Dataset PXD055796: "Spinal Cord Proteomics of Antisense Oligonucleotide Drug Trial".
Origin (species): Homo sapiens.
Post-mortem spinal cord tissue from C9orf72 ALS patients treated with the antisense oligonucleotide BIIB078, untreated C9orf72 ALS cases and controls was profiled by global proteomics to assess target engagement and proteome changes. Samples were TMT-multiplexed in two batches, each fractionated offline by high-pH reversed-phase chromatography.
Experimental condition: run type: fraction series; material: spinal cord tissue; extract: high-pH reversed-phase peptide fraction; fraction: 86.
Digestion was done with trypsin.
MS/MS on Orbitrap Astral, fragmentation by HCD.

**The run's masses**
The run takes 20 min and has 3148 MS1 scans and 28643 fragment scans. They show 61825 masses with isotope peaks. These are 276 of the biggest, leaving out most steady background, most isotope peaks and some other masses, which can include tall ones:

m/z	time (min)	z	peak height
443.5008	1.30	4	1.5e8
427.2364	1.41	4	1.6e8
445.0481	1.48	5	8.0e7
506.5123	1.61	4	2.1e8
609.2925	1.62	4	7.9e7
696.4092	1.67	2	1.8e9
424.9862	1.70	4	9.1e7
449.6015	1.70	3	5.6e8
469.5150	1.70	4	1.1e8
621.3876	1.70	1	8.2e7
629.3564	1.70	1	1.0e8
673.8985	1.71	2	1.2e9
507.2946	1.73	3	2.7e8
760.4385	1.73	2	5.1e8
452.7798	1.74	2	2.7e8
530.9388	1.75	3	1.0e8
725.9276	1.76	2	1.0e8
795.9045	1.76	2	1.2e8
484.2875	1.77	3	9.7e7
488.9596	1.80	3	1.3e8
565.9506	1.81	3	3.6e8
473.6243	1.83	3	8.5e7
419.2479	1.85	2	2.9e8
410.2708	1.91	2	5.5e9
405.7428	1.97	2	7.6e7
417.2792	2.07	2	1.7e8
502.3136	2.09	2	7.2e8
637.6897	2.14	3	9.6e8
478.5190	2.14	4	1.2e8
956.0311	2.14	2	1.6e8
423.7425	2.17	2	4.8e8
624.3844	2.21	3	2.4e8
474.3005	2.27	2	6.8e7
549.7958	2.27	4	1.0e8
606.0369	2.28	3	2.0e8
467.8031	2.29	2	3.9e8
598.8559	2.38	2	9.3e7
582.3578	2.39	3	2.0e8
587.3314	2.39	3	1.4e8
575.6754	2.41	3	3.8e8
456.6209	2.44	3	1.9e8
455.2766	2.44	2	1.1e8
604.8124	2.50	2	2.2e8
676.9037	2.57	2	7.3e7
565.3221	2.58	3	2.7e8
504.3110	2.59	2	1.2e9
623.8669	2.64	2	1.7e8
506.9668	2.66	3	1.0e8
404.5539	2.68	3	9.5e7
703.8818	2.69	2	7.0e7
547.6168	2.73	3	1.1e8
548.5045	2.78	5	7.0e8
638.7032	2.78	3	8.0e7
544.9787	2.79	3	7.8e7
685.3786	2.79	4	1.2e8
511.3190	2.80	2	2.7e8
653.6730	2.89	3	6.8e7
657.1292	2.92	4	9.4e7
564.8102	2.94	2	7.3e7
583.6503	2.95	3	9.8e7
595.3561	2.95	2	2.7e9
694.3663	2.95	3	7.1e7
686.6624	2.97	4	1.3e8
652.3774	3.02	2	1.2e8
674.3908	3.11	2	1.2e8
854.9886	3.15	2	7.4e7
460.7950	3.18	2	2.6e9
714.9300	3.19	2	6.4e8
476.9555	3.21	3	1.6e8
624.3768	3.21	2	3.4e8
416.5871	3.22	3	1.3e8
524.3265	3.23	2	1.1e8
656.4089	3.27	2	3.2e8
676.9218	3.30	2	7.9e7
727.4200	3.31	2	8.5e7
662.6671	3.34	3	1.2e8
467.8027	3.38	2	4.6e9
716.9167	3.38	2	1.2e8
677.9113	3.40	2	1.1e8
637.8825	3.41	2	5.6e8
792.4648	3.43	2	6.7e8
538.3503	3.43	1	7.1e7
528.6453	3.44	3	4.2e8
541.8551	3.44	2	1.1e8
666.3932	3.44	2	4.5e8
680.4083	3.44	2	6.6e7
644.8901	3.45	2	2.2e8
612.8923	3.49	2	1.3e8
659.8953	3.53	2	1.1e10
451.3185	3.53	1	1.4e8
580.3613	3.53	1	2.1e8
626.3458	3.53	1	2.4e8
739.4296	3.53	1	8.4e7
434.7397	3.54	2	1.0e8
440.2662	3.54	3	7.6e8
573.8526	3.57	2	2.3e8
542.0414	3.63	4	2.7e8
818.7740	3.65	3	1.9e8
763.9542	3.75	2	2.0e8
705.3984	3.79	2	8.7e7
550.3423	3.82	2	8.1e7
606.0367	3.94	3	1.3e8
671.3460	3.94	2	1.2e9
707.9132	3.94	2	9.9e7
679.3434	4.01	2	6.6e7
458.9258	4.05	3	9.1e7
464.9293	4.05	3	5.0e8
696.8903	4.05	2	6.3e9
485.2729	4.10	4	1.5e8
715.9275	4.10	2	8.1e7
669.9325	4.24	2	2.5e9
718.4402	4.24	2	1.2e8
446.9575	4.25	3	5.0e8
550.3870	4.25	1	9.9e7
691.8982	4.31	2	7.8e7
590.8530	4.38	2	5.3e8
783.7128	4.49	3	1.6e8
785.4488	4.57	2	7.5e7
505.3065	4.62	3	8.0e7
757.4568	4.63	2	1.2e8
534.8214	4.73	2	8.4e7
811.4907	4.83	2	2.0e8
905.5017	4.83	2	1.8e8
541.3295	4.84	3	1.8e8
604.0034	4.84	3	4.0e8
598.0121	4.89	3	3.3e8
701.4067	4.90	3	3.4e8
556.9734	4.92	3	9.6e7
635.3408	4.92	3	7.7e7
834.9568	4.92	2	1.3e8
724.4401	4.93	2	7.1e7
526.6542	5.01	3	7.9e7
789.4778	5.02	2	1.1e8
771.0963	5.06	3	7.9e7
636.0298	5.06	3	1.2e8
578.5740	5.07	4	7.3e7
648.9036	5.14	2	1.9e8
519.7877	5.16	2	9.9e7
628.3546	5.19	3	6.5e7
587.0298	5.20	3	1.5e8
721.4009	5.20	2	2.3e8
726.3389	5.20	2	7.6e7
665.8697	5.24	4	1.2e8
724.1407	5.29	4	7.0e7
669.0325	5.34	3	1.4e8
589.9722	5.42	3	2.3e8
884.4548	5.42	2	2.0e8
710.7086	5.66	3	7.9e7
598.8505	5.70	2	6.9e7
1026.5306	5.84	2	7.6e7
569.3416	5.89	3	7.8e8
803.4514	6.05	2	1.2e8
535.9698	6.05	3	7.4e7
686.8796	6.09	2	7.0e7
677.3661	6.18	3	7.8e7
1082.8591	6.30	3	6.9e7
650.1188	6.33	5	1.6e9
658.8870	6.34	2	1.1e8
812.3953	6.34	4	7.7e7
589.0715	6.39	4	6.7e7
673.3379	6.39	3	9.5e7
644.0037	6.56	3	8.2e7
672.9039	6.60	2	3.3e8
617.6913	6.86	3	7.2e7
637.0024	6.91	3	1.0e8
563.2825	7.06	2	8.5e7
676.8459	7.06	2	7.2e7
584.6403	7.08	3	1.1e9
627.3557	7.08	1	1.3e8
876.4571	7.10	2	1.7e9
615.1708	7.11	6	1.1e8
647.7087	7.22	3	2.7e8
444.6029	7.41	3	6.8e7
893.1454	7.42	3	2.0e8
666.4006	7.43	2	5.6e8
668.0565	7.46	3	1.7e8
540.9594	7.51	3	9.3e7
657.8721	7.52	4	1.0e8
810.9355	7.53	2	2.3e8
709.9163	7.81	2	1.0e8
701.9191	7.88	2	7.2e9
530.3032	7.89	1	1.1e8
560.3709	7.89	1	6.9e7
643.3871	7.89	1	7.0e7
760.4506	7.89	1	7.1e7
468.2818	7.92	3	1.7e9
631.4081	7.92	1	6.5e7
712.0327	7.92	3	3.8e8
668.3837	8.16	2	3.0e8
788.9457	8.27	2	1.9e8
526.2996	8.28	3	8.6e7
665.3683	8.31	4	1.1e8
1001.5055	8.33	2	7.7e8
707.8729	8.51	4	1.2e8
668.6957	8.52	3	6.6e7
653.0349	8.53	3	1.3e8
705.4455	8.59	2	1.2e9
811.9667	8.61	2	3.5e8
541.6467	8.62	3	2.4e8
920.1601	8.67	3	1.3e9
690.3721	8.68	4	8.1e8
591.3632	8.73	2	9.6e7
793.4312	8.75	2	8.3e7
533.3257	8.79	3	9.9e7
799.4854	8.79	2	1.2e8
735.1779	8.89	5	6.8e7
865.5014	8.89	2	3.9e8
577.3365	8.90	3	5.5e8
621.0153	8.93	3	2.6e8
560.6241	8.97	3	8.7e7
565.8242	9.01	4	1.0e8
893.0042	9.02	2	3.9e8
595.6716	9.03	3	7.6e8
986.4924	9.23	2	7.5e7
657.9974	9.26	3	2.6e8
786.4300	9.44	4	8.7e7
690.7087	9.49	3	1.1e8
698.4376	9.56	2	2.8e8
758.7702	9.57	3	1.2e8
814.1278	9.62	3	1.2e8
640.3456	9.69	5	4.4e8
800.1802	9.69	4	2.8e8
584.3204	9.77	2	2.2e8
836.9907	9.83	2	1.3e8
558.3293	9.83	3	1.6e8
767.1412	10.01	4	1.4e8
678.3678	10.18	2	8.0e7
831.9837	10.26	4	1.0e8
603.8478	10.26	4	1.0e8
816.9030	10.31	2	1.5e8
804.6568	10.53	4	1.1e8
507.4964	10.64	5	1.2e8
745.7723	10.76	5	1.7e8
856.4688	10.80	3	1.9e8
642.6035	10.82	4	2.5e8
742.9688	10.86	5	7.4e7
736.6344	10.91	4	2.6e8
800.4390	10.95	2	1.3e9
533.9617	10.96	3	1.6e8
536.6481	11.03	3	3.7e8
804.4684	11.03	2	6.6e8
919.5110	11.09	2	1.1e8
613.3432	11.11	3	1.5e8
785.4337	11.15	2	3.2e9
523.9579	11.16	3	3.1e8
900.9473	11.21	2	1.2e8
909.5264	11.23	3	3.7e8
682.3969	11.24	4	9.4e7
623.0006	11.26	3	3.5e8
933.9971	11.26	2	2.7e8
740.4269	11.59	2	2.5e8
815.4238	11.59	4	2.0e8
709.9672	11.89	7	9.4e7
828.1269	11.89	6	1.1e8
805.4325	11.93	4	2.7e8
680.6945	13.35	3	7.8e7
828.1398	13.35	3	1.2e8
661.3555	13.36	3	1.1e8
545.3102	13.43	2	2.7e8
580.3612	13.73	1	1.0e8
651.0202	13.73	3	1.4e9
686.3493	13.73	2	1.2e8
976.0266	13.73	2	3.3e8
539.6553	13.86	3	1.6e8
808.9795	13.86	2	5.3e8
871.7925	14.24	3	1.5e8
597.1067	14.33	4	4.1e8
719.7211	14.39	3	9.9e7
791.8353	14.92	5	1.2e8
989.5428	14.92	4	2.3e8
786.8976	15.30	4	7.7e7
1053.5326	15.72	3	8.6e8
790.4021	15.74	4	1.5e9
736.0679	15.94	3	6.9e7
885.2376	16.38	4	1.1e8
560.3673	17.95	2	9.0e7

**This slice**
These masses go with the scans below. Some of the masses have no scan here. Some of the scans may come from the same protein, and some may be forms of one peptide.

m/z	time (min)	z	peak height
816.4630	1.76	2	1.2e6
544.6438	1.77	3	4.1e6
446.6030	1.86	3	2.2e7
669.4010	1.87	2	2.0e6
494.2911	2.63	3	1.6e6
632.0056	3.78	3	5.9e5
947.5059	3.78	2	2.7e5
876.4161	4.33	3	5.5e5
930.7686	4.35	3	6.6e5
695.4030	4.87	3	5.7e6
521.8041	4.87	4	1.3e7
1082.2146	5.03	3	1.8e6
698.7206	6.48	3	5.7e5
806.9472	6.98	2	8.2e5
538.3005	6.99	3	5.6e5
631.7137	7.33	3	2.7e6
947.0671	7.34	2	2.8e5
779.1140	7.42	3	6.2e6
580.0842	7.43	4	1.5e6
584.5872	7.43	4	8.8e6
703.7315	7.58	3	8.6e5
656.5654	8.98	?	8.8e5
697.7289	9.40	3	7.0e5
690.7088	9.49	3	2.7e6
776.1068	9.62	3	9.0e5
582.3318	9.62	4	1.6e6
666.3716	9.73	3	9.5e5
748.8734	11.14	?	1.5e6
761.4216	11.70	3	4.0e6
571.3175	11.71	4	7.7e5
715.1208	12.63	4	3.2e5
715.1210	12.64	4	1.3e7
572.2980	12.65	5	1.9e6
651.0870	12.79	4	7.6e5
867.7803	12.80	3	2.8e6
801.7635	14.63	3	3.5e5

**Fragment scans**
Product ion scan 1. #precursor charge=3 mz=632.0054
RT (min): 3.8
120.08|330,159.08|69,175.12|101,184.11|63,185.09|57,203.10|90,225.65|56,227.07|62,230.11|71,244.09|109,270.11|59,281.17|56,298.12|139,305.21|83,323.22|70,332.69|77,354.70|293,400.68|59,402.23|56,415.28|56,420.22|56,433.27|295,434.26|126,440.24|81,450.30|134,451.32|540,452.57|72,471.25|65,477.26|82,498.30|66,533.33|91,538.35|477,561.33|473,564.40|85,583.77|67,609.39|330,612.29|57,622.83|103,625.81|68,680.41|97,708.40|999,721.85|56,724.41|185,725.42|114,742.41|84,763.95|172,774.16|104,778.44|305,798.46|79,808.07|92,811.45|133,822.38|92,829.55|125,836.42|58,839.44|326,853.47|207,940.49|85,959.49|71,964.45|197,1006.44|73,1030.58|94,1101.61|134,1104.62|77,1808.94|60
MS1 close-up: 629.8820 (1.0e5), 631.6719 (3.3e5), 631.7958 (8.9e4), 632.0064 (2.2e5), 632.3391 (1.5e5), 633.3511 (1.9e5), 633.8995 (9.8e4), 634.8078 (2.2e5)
Proposed peptide: [TMTpro]-QQFMTTQDASK[TMTpro] as its M+1 isotope (confidence 99%)
Labelled peaks:
immonium F	120.08
int. AS	159.08
int. TT-H2O	185.09
int. TT	203.10
int. TQ	230.11
int. QD	244.09
intact tag	305.21
b(1)	433.27
y(1)	451.32
y(6)++	477.26
a(2)	533.33
y(2)	538.35
b(2)	561.33
y(3)	609.39
a(3)	680.41
b(3)	708.40
y(4)	724.41
b(4)	839.44
b(5)	940.49

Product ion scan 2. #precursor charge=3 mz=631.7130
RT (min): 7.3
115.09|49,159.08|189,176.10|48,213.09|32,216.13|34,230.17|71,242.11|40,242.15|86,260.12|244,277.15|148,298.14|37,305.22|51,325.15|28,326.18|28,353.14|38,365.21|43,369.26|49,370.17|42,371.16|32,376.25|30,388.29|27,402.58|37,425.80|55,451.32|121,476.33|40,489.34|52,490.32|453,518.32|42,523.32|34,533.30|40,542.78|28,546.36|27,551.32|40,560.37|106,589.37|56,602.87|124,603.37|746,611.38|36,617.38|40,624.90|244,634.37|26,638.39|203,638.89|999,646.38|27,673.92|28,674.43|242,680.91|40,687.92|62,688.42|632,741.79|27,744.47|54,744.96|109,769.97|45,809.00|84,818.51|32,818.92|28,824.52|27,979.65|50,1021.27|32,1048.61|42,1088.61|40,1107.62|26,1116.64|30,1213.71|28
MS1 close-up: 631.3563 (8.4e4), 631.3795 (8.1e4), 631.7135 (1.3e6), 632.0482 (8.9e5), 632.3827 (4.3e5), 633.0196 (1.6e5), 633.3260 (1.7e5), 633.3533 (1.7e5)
Proposed peptide: [TMTpro]-K[TMTpro]IEPEAVLQTR[Deamidated] (confidence 90%)
Labelled peaks:
y(1)-NH3	159.08
y(1)	176.10
int. LQ	242.15
y(2)-NH3	260.12
y(2)	277.15
int. PEA	298.14
b(1)++	369.26
b(2)++	425.80
b(3)++	490.32
b(5)++	603.37
b(6)++	638.89
b(7)++	688.42
b(8)++	744.96
b(3)	979.65

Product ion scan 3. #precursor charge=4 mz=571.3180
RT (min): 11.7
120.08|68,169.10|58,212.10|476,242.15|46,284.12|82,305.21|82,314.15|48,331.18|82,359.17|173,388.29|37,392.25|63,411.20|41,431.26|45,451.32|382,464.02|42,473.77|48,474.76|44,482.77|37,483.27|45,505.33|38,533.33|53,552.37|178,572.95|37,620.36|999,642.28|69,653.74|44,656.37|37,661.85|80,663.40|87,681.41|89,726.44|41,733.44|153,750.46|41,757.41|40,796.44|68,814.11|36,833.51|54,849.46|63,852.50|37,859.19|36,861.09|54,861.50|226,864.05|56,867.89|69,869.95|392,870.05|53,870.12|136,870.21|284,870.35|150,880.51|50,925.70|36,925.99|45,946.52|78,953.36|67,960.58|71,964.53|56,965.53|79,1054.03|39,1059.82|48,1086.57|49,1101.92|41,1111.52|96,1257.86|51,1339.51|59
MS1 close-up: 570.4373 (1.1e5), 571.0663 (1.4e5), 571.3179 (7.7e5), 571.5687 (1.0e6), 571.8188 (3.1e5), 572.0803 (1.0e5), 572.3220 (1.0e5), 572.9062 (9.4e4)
Proposed peptide: [TMTpro]-SLDIQVPNFPADETK[TMTpro] (confidence 99%)
Labelled peaks:
immonium F	120.08
int. PA	169.10
int. PN	212.10
int. IQ	242.15
int. PAD	284.12
intact tag	305.21
int. PNF	359.17
b(1)	392.25
y(1)	451.32
y(6)-H2O++	473.77
y(6)++	482.77
b(2)	505.33
y(2)	552.37
b(3)	620.36
int. PNFPAD	642.28
y(9)++	661.85
y(3)-H2O	663.40
y(3)	681.41
b(4)	733.44
y(4)	796.44
a(5)	833.51
y(5)-H2O	849.46
b(5)	861.50
y(6)-H2O	946.52
b(6)	960.58
y(6)	964.53

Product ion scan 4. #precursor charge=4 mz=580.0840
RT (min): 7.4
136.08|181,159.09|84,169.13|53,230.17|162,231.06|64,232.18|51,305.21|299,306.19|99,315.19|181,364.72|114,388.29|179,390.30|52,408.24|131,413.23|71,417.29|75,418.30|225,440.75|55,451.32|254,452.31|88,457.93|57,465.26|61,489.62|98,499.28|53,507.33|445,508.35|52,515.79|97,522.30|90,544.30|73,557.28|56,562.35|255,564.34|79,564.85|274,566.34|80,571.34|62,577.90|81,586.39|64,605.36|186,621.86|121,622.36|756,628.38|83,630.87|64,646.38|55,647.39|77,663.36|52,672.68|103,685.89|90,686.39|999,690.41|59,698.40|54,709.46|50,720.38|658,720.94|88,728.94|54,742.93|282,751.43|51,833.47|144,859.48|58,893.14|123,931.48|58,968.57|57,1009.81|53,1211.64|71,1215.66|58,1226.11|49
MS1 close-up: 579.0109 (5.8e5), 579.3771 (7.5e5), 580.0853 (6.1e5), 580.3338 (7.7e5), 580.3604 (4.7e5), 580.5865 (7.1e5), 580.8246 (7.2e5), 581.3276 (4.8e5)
Proposed peptide: [TMTpro]-LYK[TMTpro]DDQLLDD[Dehydrated]GK[TMTpro] (confidence 85%)
Labelled peaks:
immonium Y	136.08
int. DD	231.06
intact tag	305.21
a(1)	390.30
y(5)-H2O++	408.24
b(1)	418.30
y(1)	451.32
y(6)-NH3++	465.26
b(3)++	507.33
y(2)	508.35
b(4)++	564.85
y(3)	605.36
b(5)++	622.36
int. K[TMTpro]DD	663.36
b(6)++	686.39
y(4)	720.38
b(7)++	742.93
y(5)	833.47

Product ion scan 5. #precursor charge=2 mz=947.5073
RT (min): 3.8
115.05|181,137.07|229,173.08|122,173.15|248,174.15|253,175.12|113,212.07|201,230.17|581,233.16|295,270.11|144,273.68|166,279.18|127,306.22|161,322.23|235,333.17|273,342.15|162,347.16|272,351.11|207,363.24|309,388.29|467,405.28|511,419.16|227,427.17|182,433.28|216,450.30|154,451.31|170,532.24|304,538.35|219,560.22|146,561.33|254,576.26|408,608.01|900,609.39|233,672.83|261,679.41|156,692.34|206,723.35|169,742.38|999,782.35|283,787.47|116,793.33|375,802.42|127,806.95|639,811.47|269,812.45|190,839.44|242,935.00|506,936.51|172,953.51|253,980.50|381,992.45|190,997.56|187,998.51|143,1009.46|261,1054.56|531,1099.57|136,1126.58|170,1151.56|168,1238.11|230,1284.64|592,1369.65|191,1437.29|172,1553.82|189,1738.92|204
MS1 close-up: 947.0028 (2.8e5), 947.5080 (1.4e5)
Proposed peptide: [TMTpro]-QQFMTTQDASK[TMTpro] as its M+1 isotope (confidence 99%)
Labelled peaks:
a(1)	405.28
b(1)	433.28
y(1)	451.31
y(2)	538.35
b(2)	561.33
y(3)	609.39
b(4)	839.44
y(6)-NH3	936.51
y(6)	953.51
y(7)	1054.56
b(7)-H2O	1151.56
b(8)	1284.64

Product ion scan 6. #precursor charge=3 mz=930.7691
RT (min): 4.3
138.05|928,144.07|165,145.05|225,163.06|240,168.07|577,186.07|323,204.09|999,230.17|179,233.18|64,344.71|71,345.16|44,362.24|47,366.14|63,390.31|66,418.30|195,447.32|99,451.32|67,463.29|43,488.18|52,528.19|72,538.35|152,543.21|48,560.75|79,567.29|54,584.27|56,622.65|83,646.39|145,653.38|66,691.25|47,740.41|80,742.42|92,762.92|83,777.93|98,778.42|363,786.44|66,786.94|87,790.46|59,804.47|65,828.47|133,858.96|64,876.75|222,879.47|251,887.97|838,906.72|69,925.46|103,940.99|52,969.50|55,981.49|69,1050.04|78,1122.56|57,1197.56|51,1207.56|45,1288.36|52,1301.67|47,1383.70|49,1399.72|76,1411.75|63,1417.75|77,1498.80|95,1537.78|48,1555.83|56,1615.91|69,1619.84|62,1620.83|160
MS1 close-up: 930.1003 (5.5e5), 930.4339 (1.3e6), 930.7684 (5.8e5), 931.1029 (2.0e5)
Proposed peptide: [TMTpro]-GIGN[Glycan:HexNAc2Hex5]WSDSK[TMTpro] as its M+2 isotope (confidence 90%)
Labelled peaks:
HexNAc fragment	138.05
HexNAc fragment	144.07
HexNAc-2H2O	168.07
HexNAc-H2O	186.07
HexNAc	204.09
b(1)	362.24
HexHexNAc	366.14
a(2)	447.32
y(1)	451.32
Hex2HexNAc	528.19
y(2)	538.35
b(4)	646.39
y(3)	653.38
y(4)	740.41
Y0++	786.44
Y0++ isotope	786.94
Y1++	887.97

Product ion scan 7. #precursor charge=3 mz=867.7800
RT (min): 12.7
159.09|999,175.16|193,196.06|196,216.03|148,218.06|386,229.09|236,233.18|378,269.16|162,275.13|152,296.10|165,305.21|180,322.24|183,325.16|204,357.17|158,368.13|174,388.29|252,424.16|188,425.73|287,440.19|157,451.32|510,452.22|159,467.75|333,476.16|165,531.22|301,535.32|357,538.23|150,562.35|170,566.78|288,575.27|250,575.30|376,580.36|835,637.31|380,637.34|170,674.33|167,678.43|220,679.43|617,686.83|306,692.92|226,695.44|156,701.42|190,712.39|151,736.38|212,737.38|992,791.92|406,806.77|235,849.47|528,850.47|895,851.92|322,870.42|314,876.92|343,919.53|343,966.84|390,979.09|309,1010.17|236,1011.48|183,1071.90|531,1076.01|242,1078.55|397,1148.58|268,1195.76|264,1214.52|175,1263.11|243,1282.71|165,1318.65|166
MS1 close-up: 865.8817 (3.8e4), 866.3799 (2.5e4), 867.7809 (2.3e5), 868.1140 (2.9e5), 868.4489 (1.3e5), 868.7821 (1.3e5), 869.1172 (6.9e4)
Proposed peptide: [TMTpro]-MVSDINNAWGC[Carbamidomethyl]LEQVEK[TMTpro] (confidence 90%)
Labelled peaks:
immonium W	159.09
intact tag	305.21
int. EQV	357.17
y(1)	451.32
int. C[Carbamidomethyl]LEQ	531.22
b(2)	535.32
y(2)-H2O	562.35
y(2)	580.36
y(3)	679.43
b(4)	737.38
b(5)	850.47
b(7)	1078.55
b(9)-NH3	1318.65

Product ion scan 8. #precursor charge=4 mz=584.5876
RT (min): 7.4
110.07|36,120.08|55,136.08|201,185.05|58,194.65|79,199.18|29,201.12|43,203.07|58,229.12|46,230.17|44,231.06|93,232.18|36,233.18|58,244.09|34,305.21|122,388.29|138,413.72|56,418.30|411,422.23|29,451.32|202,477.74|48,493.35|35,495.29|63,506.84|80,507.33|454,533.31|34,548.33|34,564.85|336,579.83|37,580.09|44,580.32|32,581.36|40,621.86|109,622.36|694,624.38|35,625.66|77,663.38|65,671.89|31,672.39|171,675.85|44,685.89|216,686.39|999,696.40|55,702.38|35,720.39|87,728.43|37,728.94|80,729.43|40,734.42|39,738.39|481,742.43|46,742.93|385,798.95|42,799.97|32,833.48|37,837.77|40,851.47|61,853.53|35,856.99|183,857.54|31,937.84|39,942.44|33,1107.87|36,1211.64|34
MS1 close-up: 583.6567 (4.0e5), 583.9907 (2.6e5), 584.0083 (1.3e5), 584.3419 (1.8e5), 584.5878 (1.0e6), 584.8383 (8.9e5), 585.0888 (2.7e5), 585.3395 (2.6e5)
Against scan 4, the neutral mass is about 18.01 Da heavier. Recurring here: that scan's b(1), b(3)++, b(4)++, b(5)++, b(6)++, b(7)++ and y(1). Shifted by that mass: that scan's y(4) to 738.39, y(5) to 851.47.
Proposed peptide: [TMTpro]-LYK[TMTpro]DDQLLDDGK[TMTpro] (confidence 99%)
Labelled peaks:
immonium Y	136.08
int. LD-CO	201.12
int. DD-CO	203.07
int. LD	229.12
int. DD	231.06
int. DQ	244.09
intact tag	305.21
b(1)	418.30
y(1)	451.32
b(3)++	507.33
int. K[TMTpro]D	548.33
b(4)++	564.85
precursor-H2O++++	580.09
b(2)	581.36
b(5)++	622.36
b(6)++	686.39
y(4)-H2O	720.39
b(7)-NH3++	734.42
y(4)	738.39
b(7)++	742.93
y(5)	851.47
b(9)++	856.99

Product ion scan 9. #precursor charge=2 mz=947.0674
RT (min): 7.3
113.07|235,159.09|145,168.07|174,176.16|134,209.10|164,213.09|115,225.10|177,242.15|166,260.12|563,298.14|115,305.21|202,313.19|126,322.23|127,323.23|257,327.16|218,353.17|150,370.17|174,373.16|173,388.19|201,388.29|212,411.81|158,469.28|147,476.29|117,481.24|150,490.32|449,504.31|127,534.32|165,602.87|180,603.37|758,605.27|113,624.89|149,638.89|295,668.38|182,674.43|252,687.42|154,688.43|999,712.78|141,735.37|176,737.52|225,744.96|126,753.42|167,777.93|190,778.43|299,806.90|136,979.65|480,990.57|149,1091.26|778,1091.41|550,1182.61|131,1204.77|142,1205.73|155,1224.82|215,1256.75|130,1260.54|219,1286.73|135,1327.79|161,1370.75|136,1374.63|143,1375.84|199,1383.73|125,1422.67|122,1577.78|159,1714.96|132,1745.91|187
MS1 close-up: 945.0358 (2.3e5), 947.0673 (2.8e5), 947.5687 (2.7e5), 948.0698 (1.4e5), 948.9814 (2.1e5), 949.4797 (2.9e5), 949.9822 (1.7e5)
Same neutral mass as scan 2, in a different charge state and at about the same time. A modification may sit on another residue here, which would move the fragments between the two sites. Shared peaks include that scan's b(3), b(5)++, b(6)++, b(7)++ and b(8)++.
Proposed peptide: [TMTpro]-K[TMTpro]IEPEAVLQ[Deamidated]TR (confidence 70%); else [TMTpro]-K[TMTpro]IEPEAVLQTR as its M+1 isotope (confidence 20%)
Labelled peaks (first sequence):
intact tag	305.21
y(3)-NH3	388.19
b(5)++	603.37
b(6)++	638.89
b(7)++	688.43
b(1)	737.52
b(8)++	744.96
b(3)	979.65
b(5)	1205.73
b(7)	1375.84

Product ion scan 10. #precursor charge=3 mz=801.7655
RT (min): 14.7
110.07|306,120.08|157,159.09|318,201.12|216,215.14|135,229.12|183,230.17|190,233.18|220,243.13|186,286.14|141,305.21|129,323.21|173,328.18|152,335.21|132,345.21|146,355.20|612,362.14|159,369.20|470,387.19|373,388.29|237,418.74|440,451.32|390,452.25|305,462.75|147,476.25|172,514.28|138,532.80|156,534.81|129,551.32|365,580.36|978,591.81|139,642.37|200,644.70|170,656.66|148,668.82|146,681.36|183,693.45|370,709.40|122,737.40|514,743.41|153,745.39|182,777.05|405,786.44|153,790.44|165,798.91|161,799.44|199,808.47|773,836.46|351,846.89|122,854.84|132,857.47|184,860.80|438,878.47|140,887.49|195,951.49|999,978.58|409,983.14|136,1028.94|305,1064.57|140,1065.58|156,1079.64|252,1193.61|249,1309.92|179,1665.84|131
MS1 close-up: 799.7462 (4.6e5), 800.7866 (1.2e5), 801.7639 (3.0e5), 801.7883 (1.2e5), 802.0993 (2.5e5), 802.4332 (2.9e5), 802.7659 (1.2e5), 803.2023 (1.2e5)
Proposed peptide: [TMTpro]-M[Oxidation]VWVDLEMTGLDIEK[TMTpro] (confidence 99%)
Labelled peaks:
immonium W	159.09
int. GLD	286.14
intact tag	305.21
int. VDL	328.18
int. EMT	362.14
int. TGLD	387.19
y(1)	451.32
b(1)	452.25
b(2)	551.32
y(2)	580.36
y(3)	693.45
a(3)	709.40
b(3)	737.40
y(4)	808.47
b(4)	836.46
b(5)-CH4SO	887.49
b(5)	951.49
y(6)	978.58
b(6)	1064.57
b(6) isotope	1065.58
y(7)	1079.64
b(7)	1193.61

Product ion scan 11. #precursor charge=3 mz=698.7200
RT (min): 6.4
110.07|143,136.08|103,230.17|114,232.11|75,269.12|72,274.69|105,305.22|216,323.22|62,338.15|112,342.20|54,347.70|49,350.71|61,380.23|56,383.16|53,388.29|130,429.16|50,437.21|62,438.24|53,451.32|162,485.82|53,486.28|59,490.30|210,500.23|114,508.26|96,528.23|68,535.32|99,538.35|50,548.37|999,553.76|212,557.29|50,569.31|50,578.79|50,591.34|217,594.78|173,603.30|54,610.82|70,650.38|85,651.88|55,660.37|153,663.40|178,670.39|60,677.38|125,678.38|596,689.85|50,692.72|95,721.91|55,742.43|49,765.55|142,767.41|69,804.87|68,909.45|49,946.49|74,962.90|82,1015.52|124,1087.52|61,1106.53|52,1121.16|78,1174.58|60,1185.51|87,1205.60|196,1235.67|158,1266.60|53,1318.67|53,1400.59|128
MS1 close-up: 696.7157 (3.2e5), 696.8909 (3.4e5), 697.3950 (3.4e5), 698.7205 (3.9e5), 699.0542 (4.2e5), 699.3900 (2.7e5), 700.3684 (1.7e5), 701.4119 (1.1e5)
Proposed peptide: [TMTpro]-GQTSPGNC[Carbamidomethyl]VLLDPK[TMTpro] (confidence 99%)
Labelled peaks:
int. PGN	269.12
y(2)++	274.69
int. LLD	342.20
y(4)-NH3++	380.23
int. PGNC[Carbamidomethyl]	429.16
y(1)	451.32
y(6)-H2O++	485.82
b(2)	490.30
y(2)	548.37
b(3)	591.34
a(4)	650.38
y(9)++	660.37
y(3)	663.40
b(4)	678.38
precursor-H2O+++	692.72
b(7)	946.49
b(8)	1106.53
b(9)	1205.60
b(10)	1318.67

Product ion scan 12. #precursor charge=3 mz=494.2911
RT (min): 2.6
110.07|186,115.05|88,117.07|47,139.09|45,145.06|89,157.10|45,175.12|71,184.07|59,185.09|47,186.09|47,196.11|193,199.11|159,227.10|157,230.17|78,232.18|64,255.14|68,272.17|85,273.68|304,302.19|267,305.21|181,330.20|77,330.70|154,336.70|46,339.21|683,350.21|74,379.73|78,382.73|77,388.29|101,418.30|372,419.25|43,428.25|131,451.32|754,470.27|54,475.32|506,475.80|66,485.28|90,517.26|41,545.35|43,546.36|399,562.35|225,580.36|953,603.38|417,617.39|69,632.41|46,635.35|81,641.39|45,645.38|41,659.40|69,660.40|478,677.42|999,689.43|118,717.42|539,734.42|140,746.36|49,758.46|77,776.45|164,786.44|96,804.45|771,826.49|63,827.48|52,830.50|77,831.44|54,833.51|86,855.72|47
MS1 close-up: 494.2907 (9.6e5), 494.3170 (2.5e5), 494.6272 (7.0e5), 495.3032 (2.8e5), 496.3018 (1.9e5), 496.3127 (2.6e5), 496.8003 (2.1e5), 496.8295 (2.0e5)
Proposed peptide: [TMTpro]-LGAGGGSPEK[TMTpro] (confidence 99%)
Labelled peaks:
int. GG	115.05
int. GS-CO	117.07
int. GS	145.06
int. SP-CO	157.10
int. SP	185.09
int. GAG	186.09
int. PE-CO	199.11
int. PE	227.10
intact tag	305.21
y(3)-H2O++	330.20
y(3)-NH3++	330.70
y(3)++	339.21
y(4)++	382.73
b(1)	418.30
y(1)	451.32
b(2)	475.32
b(3)	546.36
y(2)-H2O	562.35
y(2)	580.36
b(4)	603.38
a(5)	632.41
y(3)-H2O	659.40
b(5)	660.40
y(3)	677.42
a(6)	689.43
b(6)	717.42
a(7)	776.45
b(7)-H2O	786.44
b(7)	804.45

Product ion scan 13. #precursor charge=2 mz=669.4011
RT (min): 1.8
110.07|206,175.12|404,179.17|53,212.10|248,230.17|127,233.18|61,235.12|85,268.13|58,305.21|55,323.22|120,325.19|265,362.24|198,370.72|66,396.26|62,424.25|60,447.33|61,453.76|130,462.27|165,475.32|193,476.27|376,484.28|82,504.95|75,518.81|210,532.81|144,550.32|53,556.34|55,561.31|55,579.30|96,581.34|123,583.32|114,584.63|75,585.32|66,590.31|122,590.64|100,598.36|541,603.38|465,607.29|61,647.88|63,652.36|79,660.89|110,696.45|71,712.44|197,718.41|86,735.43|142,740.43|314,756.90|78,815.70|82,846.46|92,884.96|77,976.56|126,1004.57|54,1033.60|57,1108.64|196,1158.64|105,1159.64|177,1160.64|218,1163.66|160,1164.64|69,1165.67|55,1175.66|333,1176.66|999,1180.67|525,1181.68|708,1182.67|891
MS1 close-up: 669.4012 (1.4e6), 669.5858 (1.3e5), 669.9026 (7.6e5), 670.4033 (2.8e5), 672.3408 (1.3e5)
Proposed peptide: [TMTpro]-GLQHPNIVR (confidence 99%)
Labelled peaks:
immonium H	110.07
y(1)	175.12
intact tag	305.21
int. PNI	325.19
b(1)	362.24
b(4)++	370.72
int. PNIV	424.25
a(2)	447.33
b(2)	475.32
b(6)++	476.27
y(4)-NH3	484.28
b(7)++	532.81
y(5)-NH3	581.34
y(5)	598.36
b(3)	603.38
precursor-NH3++	660.89
a(4)	712.44
y(6)-NH3	718.41
y(6)	735.43
b(4)	740.43
y(7)-NH3	846.46
y(8)	976.56

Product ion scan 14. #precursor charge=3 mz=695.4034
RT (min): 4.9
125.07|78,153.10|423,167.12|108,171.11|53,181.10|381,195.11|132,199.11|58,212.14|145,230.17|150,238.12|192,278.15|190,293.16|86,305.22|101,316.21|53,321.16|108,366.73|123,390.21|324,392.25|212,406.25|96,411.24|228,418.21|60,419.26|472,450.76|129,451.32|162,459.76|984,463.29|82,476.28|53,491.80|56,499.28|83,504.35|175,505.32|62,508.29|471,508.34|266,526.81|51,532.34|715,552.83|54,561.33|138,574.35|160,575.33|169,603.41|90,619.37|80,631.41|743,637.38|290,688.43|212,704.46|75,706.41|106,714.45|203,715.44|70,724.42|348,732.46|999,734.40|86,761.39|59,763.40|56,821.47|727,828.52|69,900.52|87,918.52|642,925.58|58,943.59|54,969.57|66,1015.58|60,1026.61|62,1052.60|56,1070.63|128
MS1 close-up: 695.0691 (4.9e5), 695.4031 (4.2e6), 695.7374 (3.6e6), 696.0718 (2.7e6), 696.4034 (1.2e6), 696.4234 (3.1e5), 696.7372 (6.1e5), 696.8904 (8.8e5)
Proposed peptide: [TMTpro]-SSTHNK[TMTpro]PSEGK[TMTpro] (confidence 98%)
Labelled peaks:
intact tag	305.22
y(5)++	411.24
y(1)	451.32
y(2)	508.34
y(3)-H2O	619.37
y(3)	637.38
y(4)-H2O	706.41
y(4)	724.42
y(5)	821.47

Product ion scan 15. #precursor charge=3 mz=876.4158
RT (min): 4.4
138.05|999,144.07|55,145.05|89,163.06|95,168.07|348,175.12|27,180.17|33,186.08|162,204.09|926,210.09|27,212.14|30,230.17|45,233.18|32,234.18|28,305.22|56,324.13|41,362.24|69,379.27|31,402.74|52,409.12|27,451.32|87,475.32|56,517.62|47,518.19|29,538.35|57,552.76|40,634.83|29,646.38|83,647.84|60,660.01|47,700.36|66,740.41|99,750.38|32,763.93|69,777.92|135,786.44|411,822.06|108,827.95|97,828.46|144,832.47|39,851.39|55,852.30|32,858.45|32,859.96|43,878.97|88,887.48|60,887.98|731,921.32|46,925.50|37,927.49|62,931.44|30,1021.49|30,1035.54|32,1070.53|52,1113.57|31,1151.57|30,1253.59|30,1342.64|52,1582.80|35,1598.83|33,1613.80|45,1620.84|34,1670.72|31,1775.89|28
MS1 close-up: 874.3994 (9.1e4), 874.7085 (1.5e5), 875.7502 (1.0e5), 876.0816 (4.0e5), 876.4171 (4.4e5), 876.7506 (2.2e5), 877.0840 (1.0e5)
Proposed peptide: [TMTpro]-GIGN[Glycan:HexNAc2Hex4]WSDSK[TMTpro] as its M+1 isotope (confidence 90%)
Labelled peaks:
HexNAc fragment	138.05
HexNAc fragment	144.07
HexNAc-2H2O	168.07
HexNAc-H2O	186.08
HexNAc	204.09
b(1)	362.24
y(1)	451.32
b(2)	475.32
y(2)	538.35
b(4)	646.38
Y2+++	660.01
y(4)	740.41
Y0++	786.44
Y5+++	822.06
b(5)	832.47
Y1++	887.98
Y3++	1070.53
Y4++	1151.57

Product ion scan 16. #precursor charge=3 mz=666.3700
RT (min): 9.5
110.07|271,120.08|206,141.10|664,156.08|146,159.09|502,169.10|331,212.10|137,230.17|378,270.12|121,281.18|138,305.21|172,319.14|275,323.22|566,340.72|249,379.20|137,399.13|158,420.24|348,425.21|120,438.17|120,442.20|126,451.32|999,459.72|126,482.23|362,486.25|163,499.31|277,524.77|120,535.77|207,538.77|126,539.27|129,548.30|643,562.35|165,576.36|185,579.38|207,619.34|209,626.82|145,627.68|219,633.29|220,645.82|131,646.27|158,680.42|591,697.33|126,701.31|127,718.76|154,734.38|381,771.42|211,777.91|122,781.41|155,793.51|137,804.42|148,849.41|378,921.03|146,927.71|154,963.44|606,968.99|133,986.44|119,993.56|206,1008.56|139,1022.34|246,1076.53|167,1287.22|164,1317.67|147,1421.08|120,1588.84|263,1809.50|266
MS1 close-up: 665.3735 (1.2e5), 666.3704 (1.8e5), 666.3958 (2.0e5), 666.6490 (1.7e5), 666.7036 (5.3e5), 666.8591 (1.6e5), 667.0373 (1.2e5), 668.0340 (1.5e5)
Proposed peptide: [TMTpro]-DQWDNLGALTQK[TMTpro] (confidence 99%)
Labelled peaks:
immonium W	159.09
intact tag	305.21
y(3)++	340.72
b(1)	420.24
y(1)	451.32
b(2)	548.30
y(2)-NH3	562.35
y(2)	579.38
y(3)	680.42
b(3)	734.38
y(4)	793.51
b(4)	849.41
b(5)	963.44
b(6)	1076.53
b(9)	1317.67

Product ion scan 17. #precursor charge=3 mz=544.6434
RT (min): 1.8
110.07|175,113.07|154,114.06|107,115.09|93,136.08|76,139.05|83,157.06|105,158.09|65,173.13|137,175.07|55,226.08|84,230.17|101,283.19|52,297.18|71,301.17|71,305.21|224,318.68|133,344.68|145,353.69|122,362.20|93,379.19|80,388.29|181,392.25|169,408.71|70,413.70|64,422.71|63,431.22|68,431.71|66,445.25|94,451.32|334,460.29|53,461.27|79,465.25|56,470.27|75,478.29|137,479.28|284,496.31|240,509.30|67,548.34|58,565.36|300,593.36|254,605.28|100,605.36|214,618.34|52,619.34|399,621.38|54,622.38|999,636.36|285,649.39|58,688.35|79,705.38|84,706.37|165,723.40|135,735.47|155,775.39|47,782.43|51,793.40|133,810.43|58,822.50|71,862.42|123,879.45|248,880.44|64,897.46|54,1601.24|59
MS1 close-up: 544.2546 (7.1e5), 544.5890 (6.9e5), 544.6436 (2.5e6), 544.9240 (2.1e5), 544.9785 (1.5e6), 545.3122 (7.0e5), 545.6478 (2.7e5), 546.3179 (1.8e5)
Proposed peptide: [TMTpro]-SSR[Deamidated]SSSLGNK[TMTpro] (confidence 90%)
Labelled peaks:
int. SS-H2O	157.06
int. SS	175.07
y(2)++	283.19
intact tag	305.21
b(3)++	318.68
b(4)-NH3++	353.69
b(4)++	362.20
b(1)	392.25
y(1)	451.32
b(2)-H2O	461.27
b(2)	479.28
y(2)-NH3	548.34
y(2)	565.36
y(3)-NH3	605.36
b(3)-NH3	619.34
y(3)	622.38
b(3)	636.36
b(4)-H2O	705.38
b(4)-NH3	706.37
b(4)	723.40
y(4)	735.47
b(5)-NH3	793.40
b(5)	810.43
y(5)	822.50
b(6)-H2O	879.45
b(6)-NH3	880.44
b(6)	897.46

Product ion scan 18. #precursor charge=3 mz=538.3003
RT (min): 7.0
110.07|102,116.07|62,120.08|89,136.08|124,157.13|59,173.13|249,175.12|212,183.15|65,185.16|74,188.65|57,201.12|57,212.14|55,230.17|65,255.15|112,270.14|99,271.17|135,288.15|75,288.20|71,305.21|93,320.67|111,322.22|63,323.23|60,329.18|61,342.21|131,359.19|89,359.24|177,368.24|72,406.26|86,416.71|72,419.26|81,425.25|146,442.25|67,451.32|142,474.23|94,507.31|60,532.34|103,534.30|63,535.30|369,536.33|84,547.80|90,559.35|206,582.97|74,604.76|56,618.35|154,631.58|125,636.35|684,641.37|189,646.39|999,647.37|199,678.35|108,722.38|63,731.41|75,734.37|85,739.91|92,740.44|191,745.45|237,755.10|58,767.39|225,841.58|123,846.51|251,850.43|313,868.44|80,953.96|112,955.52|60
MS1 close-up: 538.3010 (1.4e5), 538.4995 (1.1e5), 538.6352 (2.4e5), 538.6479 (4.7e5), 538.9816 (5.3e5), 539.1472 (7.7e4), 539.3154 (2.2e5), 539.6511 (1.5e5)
Proposed peptide: [TMTpro]-TETMTVSSLAIR (confidence 99%)
Labelled peaks:
int. TV-CO	173.13
y(1)	175.12
int. TV	201.12
int. TVS-H2O	270.14
y(2)-NH3	271.17
int. TVS	288.15
y(2)	288.20
intact tag	305.21
y(3)-NH3	342.21
int. SSLA	359.19
y(3)	359.24
b(1)	406.26
a(2)	507.31
b(2)	535.30
y(5)	559.35
b(3)	636.35
y(6)	646.39
y(7)	745.45
b(4)	767.39
y(8)	846.51
b(5)-H2O	850.43
b(5)	868.44

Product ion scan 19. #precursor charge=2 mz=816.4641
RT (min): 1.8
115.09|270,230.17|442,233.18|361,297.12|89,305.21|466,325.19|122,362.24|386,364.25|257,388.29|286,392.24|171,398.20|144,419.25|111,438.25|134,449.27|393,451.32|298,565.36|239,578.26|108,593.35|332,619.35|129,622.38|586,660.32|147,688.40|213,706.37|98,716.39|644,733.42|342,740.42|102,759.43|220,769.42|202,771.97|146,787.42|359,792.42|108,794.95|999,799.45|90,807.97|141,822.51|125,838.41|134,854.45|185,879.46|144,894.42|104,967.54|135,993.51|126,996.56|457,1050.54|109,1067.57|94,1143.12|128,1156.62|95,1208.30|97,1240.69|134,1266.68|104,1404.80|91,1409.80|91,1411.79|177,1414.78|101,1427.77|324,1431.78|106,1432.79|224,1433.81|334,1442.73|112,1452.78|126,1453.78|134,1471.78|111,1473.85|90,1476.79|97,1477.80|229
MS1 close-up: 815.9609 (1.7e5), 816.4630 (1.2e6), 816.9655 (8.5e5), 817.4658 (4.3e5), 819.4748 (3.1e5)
Same neutral mass as scan 17, at another charge and at about the same time. Recurring here: that scan's b(1), y(1), y(2), y(3) and y(5).
Proposed peptide: [TMTpro]-SSR[Deamidated]SSSLGNK[TMTpro] (confidence 80%)
Labelled peaks:
intact tag	305.21
a(1)	364.25
b(1)	392.24
y(1)	451.32
y(2)	565.36
b(3)-NH3	619.35
y(3)	622.38
b(4)-NH3	706.37
b(5)-H2O	792.42
y(5)	822.51
b(6)-H2O	879.46
b(7)-NH3	993.51
y(7)	996.56
b(8)-NH3	1050.54
b(8)	1067.57
y(9)	1240.69

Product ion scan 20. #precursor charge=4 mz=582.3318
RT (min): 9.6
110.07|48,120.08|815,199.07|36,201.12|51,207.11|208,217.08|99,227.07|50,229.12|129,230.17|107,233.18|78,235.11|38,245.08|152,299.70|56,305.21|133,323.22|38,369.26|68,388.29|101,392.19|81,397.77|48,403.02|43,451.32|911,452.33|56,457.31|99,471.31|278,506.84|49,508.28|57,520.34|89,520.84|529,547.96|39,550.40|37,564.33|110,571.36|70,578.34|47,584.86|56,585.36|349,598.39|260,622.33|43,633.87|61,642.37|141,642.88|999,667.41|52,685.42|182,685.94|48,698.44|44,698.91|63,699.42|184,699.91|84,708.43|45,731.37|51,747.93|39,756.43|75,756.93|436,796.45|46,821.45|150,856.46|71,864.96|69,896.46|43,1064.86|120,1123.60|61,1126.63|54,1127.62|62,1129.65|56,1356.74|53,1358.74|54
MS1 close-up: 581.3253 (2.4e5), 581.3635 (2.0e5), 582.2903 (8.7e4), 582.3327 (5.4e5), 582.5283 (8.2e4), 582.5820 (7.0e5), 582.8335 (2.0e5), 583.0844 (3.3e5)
Proposed peptide: [TMTpro]-K[TMTpro]GFVEDLDESFK[TMTpro] (confidence 99%)
Labelled peaks:
immonium F	120.08
int. ES-H2O	199.07
int. VE-CO	201.12
int. SF-CO	207.11
int. ES	217.08
int. ED-H2O	227.07
int. VE	229.12
int. SF	235.11
int. ED	245.08
y(2)++	299.70
intact tag	305.21
b(1)++	369.26
b(2)++	397.77
y(1)	451.32
b(3)++	471.31
b(4)++	520.84
b(5)++	585.36
y(2)	598.39
b(6)-H2O++	633.87
b(6)++	642.88
y(3)-H2O	667.41
y(3)	685.42
b(7)++	699.42
b(8)-H2O++	747.93
b(8)++	756.93
y(4)-H2O	796.45
b(9)++	821.45
b(10)-NH3++	856.46
b(10)++	864.96

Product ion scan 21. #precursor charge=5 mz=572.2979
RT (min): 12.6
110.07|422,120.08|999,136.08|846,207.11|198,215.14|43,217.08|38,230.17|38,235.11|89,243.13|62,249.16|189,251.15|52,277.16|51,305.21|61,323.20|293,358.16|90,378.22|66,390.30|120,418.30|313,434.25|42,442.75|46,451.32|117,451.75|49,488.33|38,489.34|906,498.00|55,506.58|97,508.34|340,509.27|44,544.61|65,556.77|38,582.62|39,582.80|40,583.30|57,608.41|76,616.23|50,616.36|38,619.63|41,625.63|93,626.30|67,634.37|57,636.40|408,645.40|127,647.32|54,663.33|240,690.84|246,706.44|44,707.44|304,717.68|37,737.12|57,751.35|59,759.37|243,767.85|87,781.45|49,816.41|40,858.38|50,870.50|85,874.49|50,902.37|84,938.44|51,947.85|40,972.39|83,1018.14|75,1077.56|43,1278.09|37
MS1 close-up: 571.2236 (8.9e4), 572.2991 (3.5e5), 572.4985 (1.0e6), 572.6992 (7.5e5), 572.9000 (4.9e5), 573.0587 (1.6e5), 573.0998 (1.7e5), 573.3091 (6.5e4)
Proposed peptide: [TMTpro]-LAFAYLEDLHSEFDEQHGK[TMTpro] (confidence 99%)
Labelled peaks:
immonium H	110.07
immonium F	120.08
immonium Y	136.08
int. AY-CO	207.11
int. LE-CO	215.14
int. SE	217.08
int. AY	235.11
int. LE	243.13
int. YL-CO	249.16
int. LH	251.15
int. YL	277.16
intact tag	305.21
y(3)++	323.20
int. LED	358.16
a(1)	390.30
b(1)	418.30
y(5)-H2O++	442.75
y(1)	451.32
y(5)++	451.75
b(2)	489.34
y(10)+++	506.58
y(2)	508.34
y(6)++	509.27
y(12)+++	582.62
y(7)++	582.80
y(7)++ isotope	583.30
a(3)	608.41
y(13)+++	625.63
b(3)	636.40
y(3)	645.40
y(8)++	647.32
y(14)+++	663.33
y(9)++	690.84
b(4)	707.44
y(15)+++	717.68
y(10)++	759.37
b(5)	870.50

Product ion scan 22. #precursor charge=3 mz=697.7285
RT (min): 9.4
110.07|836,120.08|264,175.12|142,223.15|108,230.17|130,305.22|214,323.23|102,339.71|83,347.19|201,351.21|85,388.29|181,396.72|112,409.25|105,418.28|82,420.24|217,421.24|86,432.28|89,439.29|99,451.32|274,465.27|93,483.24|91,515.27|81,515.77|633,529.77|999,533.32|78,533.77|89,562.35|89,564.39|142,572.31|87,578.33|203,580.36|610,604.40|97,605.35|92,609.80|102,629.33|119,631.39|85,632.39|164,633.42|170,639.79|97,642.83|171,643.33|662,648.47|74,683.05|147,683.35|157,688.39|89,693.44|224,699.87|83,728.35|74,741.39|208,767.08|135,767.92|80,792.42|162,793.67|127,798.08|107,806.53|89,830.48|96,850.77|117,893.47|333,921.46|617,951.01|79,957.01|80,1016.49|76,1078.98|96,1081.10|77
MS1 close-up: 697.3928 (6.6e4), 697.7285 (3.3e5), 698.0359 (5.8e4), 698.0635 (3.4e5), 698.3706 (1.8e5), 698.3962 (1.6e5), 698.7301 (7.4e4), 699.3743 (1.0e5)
Proposed peptide: [TMTpro]-DLVC[Carbamidomethyl]EHLNLLEK[TMTpro] (confidence 99%)
Labelled peaks:
immonium H	110.07
b(1)	420.24
y(1)	451.32
b(6)++	529.77
b(2)	533.32
y(2)-H2O	562.35
y(2)	580.36
a(3)	604.40
b(3)	632.39
b(8)++	643.33
y(3)	693.44
b(9)++	699.87
b(4)	792.42
y(4)	806.53
a(5)	893.47
b(5)	921.46

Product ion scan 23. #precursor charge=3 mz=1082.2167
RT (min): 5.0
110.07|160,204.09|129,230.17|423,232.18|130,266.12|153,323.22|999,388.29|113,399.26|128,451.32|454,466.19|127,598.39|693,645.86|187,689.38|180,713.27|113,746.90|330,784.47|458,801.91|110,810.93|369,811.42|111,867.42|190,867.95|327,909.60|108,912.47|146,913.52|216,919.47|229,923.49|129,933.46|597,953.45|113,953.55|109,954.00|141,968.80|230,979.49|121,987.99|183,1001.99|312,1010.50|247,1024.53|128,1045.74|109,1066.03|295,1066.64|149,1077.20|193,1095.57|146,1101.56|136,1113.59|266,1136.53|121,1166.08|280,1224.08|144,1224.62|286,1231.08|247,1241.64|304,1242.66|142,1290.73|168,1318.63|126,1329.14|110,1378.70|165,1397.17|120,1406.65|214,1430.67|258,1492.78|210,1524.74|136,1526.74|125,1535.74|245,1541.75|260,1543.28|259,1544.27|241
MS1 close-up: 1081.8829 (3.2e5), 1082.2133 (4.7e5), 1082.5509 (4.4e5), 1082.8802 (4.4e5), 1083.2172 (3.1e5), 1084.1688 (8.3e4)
Proposed peptide: RRAVTFSNWNFLEPASPGGC[Carbamidomethyl]VAMSTGK[TMTpro] (confidence 55%)
Labelled peaks:
y(1)	451.32
b(12)++	746.90
b(13)++	811.42
y(16)++	933.46
b(9)-NH3	1101.56
b(24)++	1318.63
b(12)	1492.78
y(13)	1526.74
y(26)-H2O++	1535.74

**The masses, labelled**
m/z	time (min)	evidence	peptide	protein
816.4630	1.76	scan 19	[TMTpro]-SSR[Deamidated]SSSLGNK[TMTpro] (uncertain)	WNK1, if the peptide is right
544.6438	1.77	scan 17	[TMTpro]-SSR[Deamidated]SSSLGNK[TMTpro]	WNK1
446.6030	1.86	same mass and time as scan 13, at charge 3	[TMTpro]-GLQHPNIVR	WNK1 (or a close relative)
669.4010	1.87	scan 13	[TMTpro]-GLQHPNIVR	WNK1 (or a close relative)
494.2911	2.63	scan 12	[TMTpro]-LGAGGGSPEK[TMTpro]	STUB1
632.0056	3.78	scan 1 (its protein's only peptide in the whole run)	[TMTpro]-QQFMTTQDASK[TMTpro] as its M+1 isotope	SCGN (rests on one peptide)
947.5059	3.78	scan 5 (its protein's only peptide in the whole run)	[TMTpro]-QQFMTTQDASK[TMTpro] as its M+1 isotope	SCGN (rests on one peptide)
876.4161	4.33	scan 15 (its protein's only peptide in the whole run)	[TMTpro]-GIGN[Glycan:HexNAc2Hex4]WSDSK[TMTpro] as its M+1 isotope	SORL1 (rests on one peptide)
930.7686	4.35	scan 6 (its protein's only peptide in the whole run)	[TMTpro]-GIGN[Glycan:HexNAc2Hex5]WSDSK[TMTpro] as its M+2 isotope	SORL1 (rests on one peptide)
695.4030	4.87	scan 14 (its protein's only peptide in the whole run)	[TMTpro]-SSTHNK[TMTpro]PSEGK[TMTpro]	SPATS2L (rests on one peptide)
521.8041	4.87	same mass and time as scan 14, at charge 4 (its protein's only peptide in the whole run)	[TMTpro]-SSTHNK[TMTpro]PSEGK[TMTpro]	SPATS2L (rests on one peptide)
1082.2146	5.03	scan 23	RRAVTFSNWNFLEPASPGGC[Carbamidomethyl]VAMSTGK[TMTpro] (uncertain)	LY75, if the peptide is right
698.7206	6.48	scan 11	[TMTpro]-GQTSPGNC[Carbamidomethyl]VLLDPK[TMTpro]	LY75
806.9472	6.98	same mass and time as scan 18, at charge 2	[TMTpro]-TETMTVSSLAIR	EPB41L1
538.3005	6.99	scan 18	[TMTpro]-TETMTVSSLAIR	EPB41L1
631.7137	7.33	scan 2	[TMTpro]-K[TMTpro]IEPEAVLQTR[Deamidated]	EPB41L1
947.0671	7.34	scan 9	[TMTpro]-K[TMTpro]IEPEAVLQ[Deamidated]TR (uncertain)	EPB41L1
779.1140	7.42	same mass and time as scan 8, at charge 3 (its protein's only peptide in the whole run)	[TMTpro]-LYK[TMTpro]DDQLLDDGK[TMTpro]	ELOB (rests on one peptide)
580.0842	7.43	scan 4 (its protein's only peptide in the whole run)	[TMTpro]-LYK[TMTpro]DDQLLDD[Dehydrated]GK[TMTpro]	ELOB (rests on one peptide)
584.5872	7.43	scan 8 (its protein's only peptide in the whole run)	[TMTpro]-LYK[TMTpro]DDQLLDDGK[TMTpro]	ELOB (rests on one peptide)
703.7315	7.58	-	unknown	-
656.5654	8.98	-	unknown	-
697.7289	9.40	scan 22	[TMTpro]-DLVC[Carbamidomethyl]EHLNLLEK[TMTpro]	EPB41L1
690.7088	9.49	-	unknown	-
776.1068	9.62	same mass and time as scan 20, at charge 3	[TMTpro]-K[TMTpro]GFVEDLDESFK[TMTpro]	TMX3
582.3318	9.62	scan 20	[TMTpro]-K[TMTpro]GFVEDLDESFK[TMTpro]	TMX3
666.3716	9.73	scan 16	[TMTpro]-DQWDNLGALTQK[TMTpro]	ACTN1
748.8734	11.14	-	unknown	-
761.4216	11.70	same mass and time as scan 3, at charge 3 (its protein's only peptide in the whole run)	[TMTpro]-SLDIQVPNFPADETK[TMTpro]	QARS1 (rests on one peptide)
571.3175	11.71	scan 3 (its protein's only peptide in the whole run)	[TMTpro]-SLDIQVPNFPADETK[TMTpro]	QARS1 (rests on one peptide)
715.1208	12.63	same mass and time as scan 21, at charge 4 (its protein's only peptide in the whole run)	[TMTpro]-LAFAYLEDLHSEFDEQHGK[TMTpro]	SEC22B (rests on one peptide)
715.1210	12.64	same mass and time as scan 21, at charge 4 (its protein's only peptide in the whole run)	[TMTpro]-LAFAYLEDLHSEFDEQHGK[TMTpro]	SEC22B (rests on one peptide)
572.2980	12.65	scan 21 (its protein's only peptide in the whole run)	[TMTpro]-LAFAYLEDLHSEFDEQHGK[TMTpro]	SEC22B (rests on one peptide)
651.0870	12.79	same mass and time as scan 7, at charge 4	[TMTpro]-MVSDINNAWGC[Carbamidomethyl]LEQVEK[TMTpro]	ACTN1
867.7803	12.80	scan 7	[TMTpro]-MVSDINNAWGC[Carbamidomethyl]LEQVEK[TMTpro]	ACTN1
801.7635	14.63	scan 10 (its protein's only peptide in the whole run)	[TMTpro]-M[Oxidation]VWVDLEMTGLDIEK[TMTpro]	REXO2 (rests on one peptide)

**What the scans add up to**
- Scans 2, 9, 18 and 22: 3 peptides of Band 4.1-like protein 1 (EPB41L1, Q9H4G0). These scans cover residues 124-135, 697-708 and 710-720 of its 881 residues.
- Scans 7 and 16: 2 peptides of Alpha-actinin-1 (ACTN1, P12814). These scans cover residues 360-376 and 481-492 of its 892 residues.
- Scans 13 and 17: 2 peptides of Serine/threonine-protein kinase WNK1 (WNK1, Q9H4A3). These scans cover residues 274-282 and 2135-2144 of its 2382 residues. 1 of the peptides could also come from a close relative. Scan 19 may belong here too.